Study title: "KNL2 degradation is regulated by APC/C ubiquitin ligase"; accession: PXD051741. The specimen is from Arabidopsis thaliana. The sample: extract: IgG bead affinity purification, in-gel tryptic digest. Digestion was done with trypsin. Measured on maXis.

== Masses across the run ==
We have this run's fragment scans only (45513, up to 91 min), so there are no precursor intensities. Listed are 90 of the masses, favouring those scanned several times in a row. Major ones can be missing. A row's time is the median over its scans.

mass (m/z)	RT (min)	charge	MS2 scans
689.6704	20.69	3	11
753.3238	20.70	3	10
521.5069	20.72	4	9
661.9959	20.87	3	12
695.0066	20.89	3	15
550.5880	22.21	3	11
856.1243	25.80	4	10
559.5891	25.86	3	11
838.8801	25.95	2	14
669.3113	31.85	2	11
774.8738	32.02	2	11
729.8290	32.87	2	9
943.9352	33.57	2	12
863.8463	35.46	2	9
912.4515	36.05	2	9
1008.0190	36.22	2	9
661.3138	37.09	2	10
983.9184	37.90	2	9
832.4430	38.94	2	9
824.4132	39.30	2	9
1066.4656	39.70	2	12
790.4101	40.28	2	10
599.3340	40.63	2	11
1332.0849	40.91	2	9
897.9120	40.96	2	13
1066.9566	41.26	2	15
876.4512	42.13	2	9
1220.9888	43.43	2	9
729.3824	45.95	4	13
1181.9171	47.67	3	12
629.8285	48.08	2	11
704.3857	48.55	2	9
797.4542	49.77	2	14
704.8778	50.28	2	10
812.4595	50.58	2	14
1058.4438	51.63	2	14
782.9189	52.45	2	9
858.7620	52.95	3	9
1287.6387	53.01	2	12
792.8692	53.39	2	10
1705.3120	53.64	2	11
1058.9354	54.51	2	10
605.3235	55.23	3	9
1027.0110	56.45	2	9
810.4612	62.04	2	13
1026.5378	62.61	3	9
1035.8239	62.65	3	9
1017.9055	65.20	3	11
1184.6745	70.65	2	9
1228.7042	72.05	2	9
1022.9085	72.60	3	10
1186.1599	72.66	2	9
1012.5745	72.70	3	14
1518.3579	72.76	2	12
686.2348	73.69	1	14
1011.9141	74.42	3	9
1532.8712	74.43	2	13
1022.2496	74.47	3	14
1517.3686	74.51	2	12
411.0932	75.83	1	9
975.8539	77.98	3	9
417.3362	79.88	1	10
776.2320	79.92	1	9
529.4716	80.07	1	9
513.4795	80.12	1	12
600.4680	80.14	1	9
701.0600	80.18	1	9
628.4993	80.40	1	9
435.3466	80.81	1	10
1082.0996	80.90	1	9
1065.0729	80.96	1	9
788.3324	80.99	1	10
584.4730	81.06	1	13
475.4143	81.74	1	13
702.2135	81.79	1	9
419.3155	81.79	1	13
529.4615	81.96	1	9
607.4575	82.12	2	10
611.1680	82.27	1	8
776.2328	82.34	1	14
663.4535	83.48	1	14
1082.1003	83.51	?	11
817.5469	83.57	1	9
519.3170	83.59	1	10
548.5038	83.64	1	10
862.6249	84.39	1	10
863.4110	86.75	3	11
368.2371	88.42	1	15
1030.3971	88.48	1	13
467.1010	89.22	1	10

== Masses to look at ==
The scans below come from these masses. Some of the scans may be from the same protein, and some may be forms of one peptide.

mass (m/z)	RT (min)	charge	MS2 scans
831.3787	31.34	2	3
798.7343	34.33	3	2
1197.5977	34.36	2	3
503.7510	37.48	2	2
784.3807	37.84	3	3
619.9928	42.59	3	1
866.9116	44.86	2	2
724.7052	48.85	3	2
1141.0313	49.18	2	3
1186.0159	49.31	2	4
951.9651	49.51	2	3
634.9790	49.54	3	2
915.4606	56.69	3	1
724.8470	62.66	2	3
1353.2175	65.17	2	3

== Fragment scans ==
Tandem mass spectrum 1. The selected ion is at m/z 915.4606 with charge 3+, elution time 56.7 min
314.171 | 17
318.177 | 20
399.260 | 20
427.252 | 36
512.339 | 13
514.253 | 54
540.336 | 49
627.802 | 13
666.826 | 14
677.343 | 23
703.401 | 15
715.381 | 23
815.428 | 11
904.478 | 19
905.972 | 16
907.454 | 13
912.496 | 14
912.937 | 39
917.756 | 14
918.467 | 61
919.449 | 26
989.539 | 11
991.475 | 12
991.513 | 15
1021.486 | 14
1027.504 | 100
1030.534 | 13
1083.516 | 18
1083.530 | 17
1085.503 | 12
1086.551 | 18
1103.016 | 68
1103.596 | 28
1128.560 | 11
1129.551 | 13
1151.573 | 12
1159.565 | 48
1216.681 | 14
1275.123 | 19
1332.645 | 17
Likeliest peptide: unassigned

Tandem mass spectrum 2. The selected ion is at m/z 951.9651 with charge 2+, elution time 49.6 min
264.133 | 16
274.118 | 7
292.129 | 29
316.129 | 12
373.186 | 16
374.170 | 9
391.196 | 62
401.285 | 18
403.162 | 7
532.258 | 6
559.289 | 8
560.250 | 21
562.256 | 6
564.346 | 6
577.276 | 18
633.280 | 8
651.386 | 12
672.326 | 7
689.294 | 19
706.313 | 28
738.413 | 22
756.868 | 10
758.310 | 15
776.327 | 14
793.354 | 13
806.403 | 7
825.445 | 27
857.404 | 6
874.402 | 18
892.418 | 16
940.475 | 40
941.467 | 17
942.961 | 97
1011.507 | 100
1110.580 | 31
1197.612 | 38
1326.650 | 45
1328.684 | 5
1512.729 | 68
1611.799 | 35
Likeliest peptide: QYVWESVADSSSYLIR
How sure: almost certain, 99%
Source protein: Heat shock protein 90-5, chloroplastic (HSP90-5, Q9SIF2)
Fragment matches:
y3 401.285
y4 564.346
y5 651.386
y6 738.413
y7 825.445
y8 940.475
y9 1011.507
y10 1110.580
y11 1197.612
y12 1326.650
y13 1512.729
y13^2 756.868
y14 1611.799
y14^2 806.403
b2 292.129
b3 391.196
b4 577.276
b5 706.313
b6 793.354
b7 892.418
b2-H2O 274.118
b3-H2O 373.186
b3-NH3 374.170
b4-NH3 560.250
b5-NH3 689.294
b6-NH3 776.327
b7-H2O 874.402
a2 264.133
p-H2O^2 942.961
int WE 316.129
int WES 403.162

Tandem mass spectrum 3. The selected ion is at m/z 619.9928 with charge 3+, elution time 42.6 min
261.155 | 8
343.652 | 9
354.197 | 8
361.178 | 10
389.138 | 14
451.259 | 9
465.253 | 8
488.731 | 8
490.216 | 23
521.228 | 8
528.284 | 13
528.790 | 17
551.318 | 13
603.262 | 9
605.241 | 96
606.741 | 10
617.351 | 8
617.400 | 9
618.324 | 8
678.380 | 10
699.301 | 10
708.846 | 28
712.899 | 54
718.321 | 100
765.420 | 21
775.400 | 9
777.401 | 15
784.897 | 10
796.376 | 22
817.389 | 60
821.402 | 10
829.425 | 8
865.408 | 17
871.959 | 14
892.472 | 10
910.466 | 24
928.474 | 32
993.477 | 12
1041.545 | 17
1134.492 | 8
Likeliest peptide: ISLHQVSYLVLDEADR
How sure: almost certain, 99%
Source protein: DEAD-box ATP-dependent RNA helicase 46 (RH46, Q9LYJ9)
Fragment matches:
y3 361.178
y4 490.216
y5 605.241
y6 718.321
y7 817.389
y14^2 829.425
b4 451.259
b6 678.380
b7 765.420
b8 928.474
b9 1041.545
b14^2 784.897
b8-H2O 910.466

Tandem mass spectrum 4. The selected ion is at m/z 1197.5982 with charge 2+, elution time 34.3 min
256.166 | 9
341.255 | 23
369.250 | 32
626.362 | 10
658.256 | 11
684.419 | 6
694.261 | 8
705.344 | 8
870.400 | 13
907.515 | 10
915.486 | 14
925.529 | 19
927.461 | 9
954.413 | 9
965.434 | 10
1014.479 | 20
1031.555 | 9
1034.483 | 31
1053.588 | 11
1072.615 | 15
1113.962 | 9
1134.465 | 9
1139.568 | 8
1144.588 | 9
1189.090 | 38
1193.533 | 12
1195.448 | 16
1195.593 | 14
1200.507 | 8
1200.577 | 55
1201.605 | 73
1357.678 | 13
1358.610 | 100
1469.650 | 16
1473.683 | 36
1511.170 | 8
Likeliest peptide: LAAIPVSSSVQTNQQSSSGFNSGK
How sure: about even, 60%
Source protein: DEAD-box ATP-dependent RNA helicase 46 (RH46, Q9LYJ9), if the peptide is right
Fragment matches:
y9 870.400
y14 1469.650
b3 256.166
b4 369.250
b10 925.529
b11 1053.588
b10-H2O 907.515
a4 341.255
p-NH3^2 1189.090

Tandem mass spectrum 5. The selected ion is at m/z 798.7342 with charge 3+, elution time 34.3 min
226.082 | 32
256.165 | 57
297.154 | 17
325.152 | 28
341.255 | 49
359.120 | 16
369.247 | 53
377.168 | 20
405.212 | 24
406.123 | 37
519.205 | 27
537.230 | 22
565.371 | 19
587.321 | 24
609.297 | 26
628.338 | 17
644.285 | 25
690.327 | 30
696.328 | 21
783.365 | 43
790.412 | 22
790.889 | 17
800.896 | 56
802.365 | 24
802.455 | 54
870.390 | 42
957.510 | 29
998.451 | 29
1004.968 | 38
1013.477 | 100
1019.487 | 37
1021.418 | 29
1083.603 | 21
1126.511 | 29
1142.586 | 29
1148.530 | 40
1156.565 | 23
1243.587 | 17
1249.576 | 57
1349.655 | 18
Likeliest peptide: LAAIPVSSSVQTNQQSSSGFNSGK
How sure: highly likely, 90%
Source protein: DEAD-box ATP-dependent RNA helicase 46 (RH46, Q9LYJ9)
Fragment matches:
y4 405.212
y6 609.297
y7 696.328
y8 783.365
y9 870.390
y10 998.451
y11 1126.511
y20^2 1013.477
b3 256.165
b4 369.247
b6 565.371
y20-NH3^2 1004.968
a4 341.255

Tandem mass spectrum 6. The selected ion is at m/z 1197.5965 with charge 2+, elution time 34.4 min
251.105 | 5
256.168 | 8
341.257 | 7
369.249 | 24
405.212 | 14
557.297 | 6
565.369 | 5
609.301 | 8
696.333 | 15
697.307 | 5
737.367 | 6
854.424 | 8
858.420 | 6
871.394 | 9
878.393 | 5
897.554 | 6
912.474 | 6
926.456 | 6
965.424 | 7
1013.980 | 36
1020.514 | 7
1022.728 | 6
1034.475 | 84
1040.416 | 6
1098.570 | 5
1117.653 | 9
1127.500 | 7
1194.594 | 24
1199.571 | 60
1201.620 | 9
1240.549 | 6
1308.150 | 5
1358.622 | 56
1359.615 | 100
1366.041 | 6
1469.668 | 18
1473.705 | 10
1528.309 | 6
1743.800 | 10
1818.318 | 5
The same neutral mass as scan 5, in a different charge state and at about the same time. The peaks in common include that scan's b3, b4, b6, y4, y6 and y7.
Likeliest peptide: LAAIPVSSSVQTNQQSSSGFNSGK
How sure: highly likely, 90%
Source protein: DEAD-box ATP-dependent RNA helicase 46 (RH46, Q9LYJ9)
Fragment matches:
y4 405.212
y6 609.301
y7 696.333
y12 1240.549
y14 1469.668
b3 256.168
b4 369.249
b6 565.369
a4 341.257

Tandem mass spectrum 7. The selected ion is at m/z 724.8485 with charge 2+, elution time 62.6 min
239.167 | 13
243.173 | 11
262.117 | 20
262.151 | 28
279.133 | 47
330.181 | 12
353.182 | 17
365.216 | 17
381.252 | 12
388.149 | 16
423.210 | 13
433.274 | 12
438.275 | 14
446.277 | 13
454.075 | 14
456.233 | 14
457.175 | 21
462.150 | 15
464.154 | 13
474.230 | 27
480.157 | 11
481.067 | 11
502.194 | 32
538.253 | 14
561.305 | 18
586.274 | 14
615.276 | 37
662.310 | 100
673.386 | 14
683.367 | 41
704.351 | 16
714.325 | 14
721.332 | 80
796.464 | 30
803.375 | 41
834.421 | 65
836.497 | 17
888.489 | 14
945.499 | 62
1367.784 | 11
Likeliest peptide: [-17.0265]-QEFNLLC[+57.0215]DWIK
How sure: almost certain, 99%
Source protein: Heat shock protein 90-5, chloroplastic (HSP90-5, Q9SIF2)
Fragment matches:
y3 446.277
y4 561.305
y5 721.332
y6 834.421
b3 388.149
b4 502.194
b5 615.276
y2-NH3 243.173

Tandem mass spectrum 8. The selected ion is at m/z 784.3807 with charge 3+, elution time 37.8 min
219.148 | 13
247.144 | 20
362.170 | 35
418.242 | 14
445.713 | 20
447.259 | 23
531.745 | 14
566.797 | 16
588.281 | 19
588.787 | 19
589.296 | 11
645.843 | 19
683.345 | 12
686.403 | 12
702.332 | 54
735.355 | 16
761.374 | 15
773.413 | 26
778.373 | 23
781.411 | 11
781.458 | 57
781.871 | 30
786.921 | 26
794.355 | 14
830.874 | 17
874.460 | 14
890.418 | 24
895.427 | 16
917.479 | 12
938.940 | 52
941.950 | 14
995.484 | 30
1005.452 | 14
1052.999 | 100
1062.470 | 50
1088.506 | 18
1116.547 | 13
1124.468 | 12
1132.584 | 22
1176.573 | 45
Likeliest peptide: FVDISKEDLELGDEDEVKDR
How sure: almost certain, 99%
Source protein: Heat shock protein 90-5, chloroplastic (HSP90-5, Q9SIF2)
Fragment matches:
y3 418.242
y6 761.374
y7 890.418
y7^2 445.713
y8 1005.452
y9 1062.470
y9^2 531.745
y10^2 588.281
y15^2 895.427
y16^2 938.940
y17^2 995.484
y18^2 1052.999
y18^3 702.332
y19^3 735.355
b2 247.144
b3 362.170
b10 1176.573
b10^2 588.787
a2 219.148
p-H2O^3 778.373

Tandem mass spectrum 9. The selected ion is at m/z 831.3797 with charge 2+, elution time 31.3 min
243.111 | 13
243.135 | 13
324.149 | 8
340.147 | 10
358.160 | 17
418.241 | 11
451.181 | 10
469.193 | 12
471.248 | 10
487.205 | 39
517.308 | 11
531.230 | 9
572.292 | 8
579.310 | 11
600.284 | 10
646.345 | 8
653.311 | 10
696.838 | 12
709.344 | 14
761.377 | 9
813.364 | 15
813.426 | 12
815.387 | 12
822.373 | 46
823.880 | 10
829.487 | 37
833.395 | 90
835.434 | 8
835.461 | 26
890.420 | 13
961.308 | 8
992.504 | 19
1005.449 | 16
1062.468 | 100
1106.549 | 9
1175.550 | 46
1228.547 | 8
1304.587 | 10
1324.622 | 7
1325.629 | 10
Relative to scan 8, the neutral mass is about 689.38 Da lighter. Recurring here: that scan's y3, y6, y7, y8 and y9. Moved by the same mass: that scan's b10 to 487.205 (b4 here).
Likeliest peptide: EDLELGDEDEVKDR
How sure: almost certain, 99%
Source protein: Heat shock protein 90-5, chloroplastic (HSP90-5, Q9SIF2)
Fragment matches:
y3 418.241
y4 517.308
y5 646.345
y6 761.377
y7 890.420
y8 1005.449
y9 1062.468
y10 1175.550
y11 1304.587
y12^2 709.344
b3 358.160
b4 487.205
b5 600.284
b3-H2O 340.147
b4-H2O 469.193
a5 572.292
p-H2O^2 822.373
int LE 243.135
int DLEL 471.248

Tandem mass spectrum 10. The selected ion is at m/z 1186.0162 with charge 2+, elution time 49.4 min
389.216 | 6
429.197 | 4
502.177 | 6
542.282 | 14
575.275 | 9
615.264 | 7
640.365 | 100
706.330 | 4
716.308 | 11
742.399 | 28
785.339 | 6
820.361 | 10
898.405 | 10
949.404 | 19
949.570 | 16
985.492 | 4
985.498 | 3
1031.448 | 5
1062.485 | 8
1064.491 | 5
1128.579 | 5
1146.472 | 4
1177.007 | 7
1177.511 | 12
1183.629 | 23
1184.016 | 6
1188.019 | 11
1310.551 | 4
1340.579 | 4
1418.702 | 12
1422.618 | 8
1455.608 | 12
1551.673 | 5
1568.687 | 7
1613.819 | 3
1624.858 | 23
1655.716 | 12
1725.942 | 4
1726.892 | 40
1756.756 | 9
Likeliest peptide: NEEELTSLDDYIENMGENQK
How sure: almost certain, 99%
Source protein: Heat shock protein 90-5, chloroplastic (HSP90-5, Q9SIF2)
Fragment matches:
y3 389.216
y5 575.275
y6 706.330
y7 820.361
y8 949.404
y9 1062.485
y11 1340.579
y12 1455.608
y13 1568.687
y14 1655.716
y15 1756.756
y18^2 1064.491
b4 502.177
b5 615.264
b6 716.308
b9 1031.448
b10 1146.472
b12 1422.618
b13 1551.673
b7-H2O 785.339
b8-H2O 898.405
p-H2O^2 1177.007
p-NH3^2 1177.511

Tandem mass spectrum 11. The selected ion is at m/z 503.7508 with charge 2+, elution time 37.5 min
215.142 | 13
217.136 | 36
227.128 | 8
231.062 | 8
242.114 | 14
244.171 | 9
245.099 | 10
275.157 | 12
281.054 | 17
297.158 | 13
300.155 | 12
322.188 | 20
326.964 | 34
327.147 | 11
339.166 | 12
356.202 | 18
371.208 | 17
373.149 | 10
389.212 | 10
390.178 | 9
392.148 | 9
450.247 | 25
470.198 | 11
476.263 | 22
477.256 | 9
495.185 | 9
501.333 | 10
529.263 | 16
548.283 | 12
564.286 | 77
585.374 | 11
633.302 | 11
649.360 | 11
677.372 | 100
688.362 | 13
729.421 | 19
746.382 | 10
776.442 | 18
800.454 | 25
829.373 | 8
Likeliest peptide: DDVLNQFR
How sure: almost certain, 99%
Source protein: DEAD-box ATP-dependent RNA helicase 46 (RH46, Q9LYJ9)
Fragment matches:
y2 322.188
y3 450.247
y4 564.286
y5 677.372
y6 776.442
b2 231.062
int NQF 390.178

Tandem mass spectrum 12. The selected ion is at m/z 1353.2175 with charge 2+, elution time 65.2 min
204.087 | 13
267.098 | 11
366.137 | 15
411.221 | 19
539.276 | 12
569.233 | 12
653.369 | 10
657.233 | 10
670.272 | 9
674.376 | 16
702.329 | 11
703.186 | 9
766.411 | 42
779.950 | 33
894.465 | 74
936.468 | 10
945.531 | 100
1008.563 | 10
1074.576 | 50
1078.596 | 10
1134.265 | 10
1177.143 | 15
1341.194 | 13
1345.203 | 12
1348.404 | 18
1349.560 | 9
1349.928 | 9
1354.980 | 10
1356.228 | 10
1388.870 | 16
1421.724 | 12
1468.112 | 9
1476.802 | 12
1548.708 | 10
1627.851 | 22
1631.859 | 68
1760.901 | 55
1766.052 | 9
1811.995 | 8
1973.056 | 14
Likeliest peptide: DIEVLYLVEPIDEVAIQNLQTYK
How sure: highly likely, 90%
Source protein: Heat shock protein 90-5, chloroplastic (HSP90-5, Q9SIF2)
Fragment matches:
y3 411.221
y4 539.276
y6 766.411
y7 894.465
y9 1078.596
y12 1421.724
y14 1631.859
y15 1760.901
y17 1973.056
b8 945.531
b9 1074.576
b14 1627.851
b16 1811.995

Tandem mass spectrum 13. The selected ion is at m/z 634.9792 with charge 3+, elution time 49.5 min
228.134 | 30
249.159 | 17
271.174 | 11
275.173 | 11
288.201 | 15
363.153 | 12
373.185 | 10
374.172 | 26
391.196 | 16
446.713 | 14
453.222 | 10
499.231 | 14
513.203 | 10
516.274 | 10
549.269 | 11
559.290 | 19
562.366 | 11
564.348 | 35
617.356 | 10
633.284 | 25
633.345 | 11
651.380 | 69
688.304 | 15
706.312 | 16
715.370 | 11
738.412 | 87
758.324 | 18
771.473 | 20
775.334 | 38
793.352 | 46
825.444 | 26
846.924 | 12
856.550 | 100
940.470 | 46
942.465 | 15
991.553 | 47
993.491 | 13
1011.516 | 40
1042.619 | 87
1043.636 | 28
Same neutral mass as scan 2, in a different charge state and at about the same time. The peaks in common include scan 2's b5, b6, y4, y5, y6, y7, y8 and y9.
Likeliest peptide: QYVWESVADSSSYLIR
How sure: almost certain, 99%
Source protein: Heat shock protein 90-5, chloroplastic (HSP90-5, Q9SIF2)
Fragment matches:
y2 288.201
y4 564.348
y5 651.380
y6 738.412
y7 825.444
y8 940.470
y9 1011.516
b3 391.196
b5 706.312
b6 793.352
y2-NH3 271.174
y9-H2O 993.491
b3-H2O 373.185
b3-NH3 374.172
b5-H2O 688.304
b6-H2O 775.334

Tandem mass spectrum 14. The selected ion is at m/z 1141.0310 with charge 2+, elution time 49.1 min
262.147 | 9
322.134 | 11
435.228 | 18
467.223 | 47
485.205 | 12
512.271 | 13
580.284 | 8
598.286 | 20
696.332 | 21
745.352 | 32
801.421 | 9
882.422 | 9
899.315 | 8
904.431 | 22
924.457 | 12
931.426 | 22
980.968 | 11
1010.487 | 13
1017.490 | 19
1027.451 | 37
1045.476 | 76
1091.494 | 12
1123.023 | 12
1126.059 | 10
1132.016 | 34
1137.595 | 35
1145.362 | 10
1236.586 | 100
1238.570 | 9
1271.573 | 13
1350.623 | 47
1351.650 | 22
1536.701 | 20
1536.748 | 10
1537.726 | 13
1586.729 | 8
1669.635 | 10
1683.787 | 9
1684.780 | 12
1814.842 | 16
Likeliest peptide: TGYLYFWNPETNVTQYER
How sure: almost certain, 99%
Source protein: DEAD-box ATP-dependent RNA helicase 46 (RH46, Q9LYJ9)
Fragment matches:
y3 467.223
y5 696.332
y8 1010.487
y10 1236.586
y11 1350.623
y12 1536.701
y13 1683.787
b3 322.134
b4 435.228
b5 598.286
b6 745.352
b7 931.426
b8 1045.476
b10 1271.573
b15 1814.842
b5-H2O 580.284
b8-H2O 1027.451
p-H2O^2 1132.016
y13 iso1 1684.780

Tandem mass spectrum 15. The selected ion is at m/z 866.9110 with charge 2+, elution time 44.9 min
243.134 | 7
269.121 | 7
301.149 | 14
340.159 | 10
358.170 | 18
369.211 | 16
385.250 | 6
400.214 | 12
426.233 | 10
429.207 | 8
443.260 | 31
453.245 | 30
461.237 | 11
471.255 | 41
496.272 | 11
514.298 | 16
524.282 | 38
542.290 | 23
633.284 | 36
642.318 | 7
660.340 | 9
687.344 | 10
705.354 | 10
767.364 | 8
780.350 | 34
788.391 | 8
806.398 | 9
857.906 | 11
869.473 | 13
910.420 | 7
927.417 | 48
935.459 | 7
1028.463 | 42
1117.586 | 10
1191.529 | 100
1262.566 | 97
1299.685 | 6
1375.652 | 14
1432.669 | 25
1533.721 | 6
Likeliest peptide: AGATGLAYTFFGDQDAK
How sure: almost certain, 99%
Source protein: DEAD-box ATP-dependent RNA helicase 46 (RH46, Q9LYJ9)
Fragment matches:
y4 461.237
y6 633.284
y7 780.350
y8 927.417
y9 1028.463
y10 1191.529
y11 1262.566
y12 1375.652
y13 1432.669
y14 1533.721
y14^2 767.364
b4 301.149
b5 358.170
b6 471.255
b7 542.290
b8 705.354
b9 806.398
b5-H2O 340.159
b6-H2O 453.245
b7-H2O 524.282
b8-H2O 687.344
b9-H2O 788.391
b10-H2O 935.459
a6 443.260
a7 514.298
p-H2O^2 857.906

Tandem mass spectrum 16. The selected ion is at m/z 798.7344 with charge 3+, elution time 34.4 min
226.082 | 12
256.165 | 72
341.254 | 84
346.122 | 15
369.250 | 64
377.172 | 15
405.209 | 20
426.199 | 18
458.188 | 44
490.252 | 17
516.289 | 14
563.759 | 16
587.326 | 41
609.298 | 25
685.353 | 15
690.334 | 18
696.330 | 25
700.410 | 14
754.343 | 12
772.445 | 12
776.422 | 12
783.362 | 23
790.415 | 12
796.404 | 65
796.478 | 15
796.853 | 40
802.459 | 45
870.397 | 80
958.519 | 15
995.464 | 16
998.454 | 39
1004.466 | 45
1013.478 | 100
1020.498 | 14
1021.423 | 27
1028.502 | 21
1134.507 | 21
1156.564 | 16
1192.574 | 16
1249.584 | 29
Same precursor as scan 5 and at about the same time. The peaks in common include scan 5's b4, y4, y6, y7, y8, y9, y10 and y20^2.
Likeliest peptide: LAAIPVSSSVQTNQQSSSGFNSGK
How sure: highly likely, 90%
Source protein: DEAD-box ATP-dependent RNA helicase 46 (RH46, Q9LYJ9)
Fragment matches:
y4 405.209
y6 609.298
y7 696.330
y8 783.362
y9 870.397
y10 998.454
y11^2 563.759
y20^2 1013.478
b3 256.165
b4 369.250
y20-H2O^2 1004.466
a4 341.254

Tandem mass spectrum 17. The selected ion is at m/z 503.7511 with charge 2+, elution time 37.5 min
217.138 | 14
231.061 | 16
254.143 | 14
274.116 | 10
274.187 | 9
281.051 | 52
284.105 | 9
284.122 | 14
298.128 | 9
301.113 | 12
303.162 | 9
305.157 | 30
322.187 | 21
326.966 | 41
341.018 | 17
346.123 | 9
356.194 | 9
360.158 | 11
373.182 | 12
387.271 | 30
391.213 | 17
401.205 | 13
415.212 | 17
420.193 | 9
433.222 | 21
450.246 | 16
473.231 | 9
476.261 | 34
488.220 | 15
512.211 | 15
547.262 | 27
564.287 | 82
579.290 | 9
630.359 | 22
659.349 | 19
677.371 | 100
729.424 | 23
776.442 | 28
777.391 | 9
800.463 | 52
The same precursor as scan 11 and at about the same time. The peaks in common include that scan's b2, y2, y3, y4, y5 and y6.
Likeliest peptide: DDVLNQFR
How sure: almost certain, 99%
Source protein: DEAD-box ATP-dependent RNA helicase 46 (RH46, Q9LYJ9)
Fragment matches:
y2 322.187
y3 450.246
y4 564.287
y5 677.371
y6 776.442
b2 231.061
y2-NH3 305.157
y3-NH3 433.222
y4-NH3 547.262
int LNQ 356.194

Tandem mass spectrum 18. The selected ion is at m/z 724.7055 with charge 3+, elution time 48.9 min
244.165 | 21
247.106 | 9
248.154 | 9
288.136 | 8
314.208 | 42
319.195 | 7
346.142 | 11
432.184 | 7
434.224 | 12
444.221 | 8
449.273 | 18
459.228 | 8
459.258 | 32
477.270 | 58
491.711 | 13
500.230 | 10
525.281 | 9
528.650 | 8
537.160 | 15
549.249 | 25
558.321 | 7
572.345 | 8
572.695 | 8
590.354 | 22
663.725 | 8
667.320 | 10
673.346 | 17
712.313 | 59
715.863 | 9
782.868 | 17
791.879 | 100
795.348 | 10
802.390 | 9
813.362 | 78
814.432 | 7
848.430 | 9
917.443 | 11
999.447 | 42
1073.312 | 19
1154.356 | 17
Likeliest peptide: SILYIPGMGPLNNEDVTNPK
How sure: highly likely, 90%
Source protein: Heat shock protein 90-5, chloroplastic (HSP90-5, Q9SIF2)
Fragment matches:
y2 244.165
y4 459.258
y5 558.321
y6 673.346
y7 802.390
y15^2 791.879
y16^2 848.430
b3 314.208
b4 477.270
b5 590.354
y15-H2O^2 782.868
b5-H2O 572.345
a4 449.273

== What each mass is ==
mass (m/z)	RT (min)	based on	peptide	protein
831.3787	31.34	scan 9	EDLELGDEDEVKDR	HSP90-5
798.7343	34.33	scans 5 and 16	LAAIPVSSSVQTNQQSSSGFNSGK	RH46
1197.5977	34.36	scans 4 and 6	LAAIPVSSSVQTNQQSSSGFNSGK	RH46
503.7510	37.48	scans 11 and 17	DDVLNQFR	RH46
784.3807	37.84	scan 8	FVDISKEDLELGDEDEVKDR	HSP90-5
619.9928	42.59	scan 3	ISLHQVSYLVLDEADR	RH46
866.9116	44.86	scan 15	AGATGLAYTFFGDQDAK	RH46
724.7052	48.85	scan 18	SILYIPGMGPLNNEDVTNPK	HSP90-5
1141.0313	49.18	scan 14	TGYLYFWNPETNVTQYER	RH46
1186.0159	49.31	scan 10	NEEELTSLDDYIENMGENQK	HSP90-5
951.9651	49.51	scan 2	QYVWESVADSSSYLIR	HSP90-5
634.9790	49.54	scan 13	QYVWESVADSSSYLIR	HSP90-5
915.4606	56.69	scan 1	unknown	-
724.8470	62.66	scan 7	[-17.0265]-QEFNLLC[+57.0215]DWIK	HSP90-5
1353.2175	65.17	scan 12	DIEVLYLVEPIDEVAIQNLQTYK	HSP90-5

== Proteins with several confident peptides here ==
- Scans 2, 7, 8, 9, 10, 12, 13 and 18: 7 peptides of Heat shock protein 90-5, chloroplastic (HSP90-5, Q9SIF2). These scans cover residues 223-238, 378-397, 513-532, 558-580, 584-603 and 607-617 of its 780 residues.
- Scans 3, 5, 6, 11, 14, 15, 16 and 17: 5 peptides of DEAD-box ATP-dependent RNA helicase 46 (RH46, Q9LYJ9). These scans cover residues 29-46, 55-78, 303-318, 445-452 and 499-515 of its 645 residues. Scan 4 may belong here too.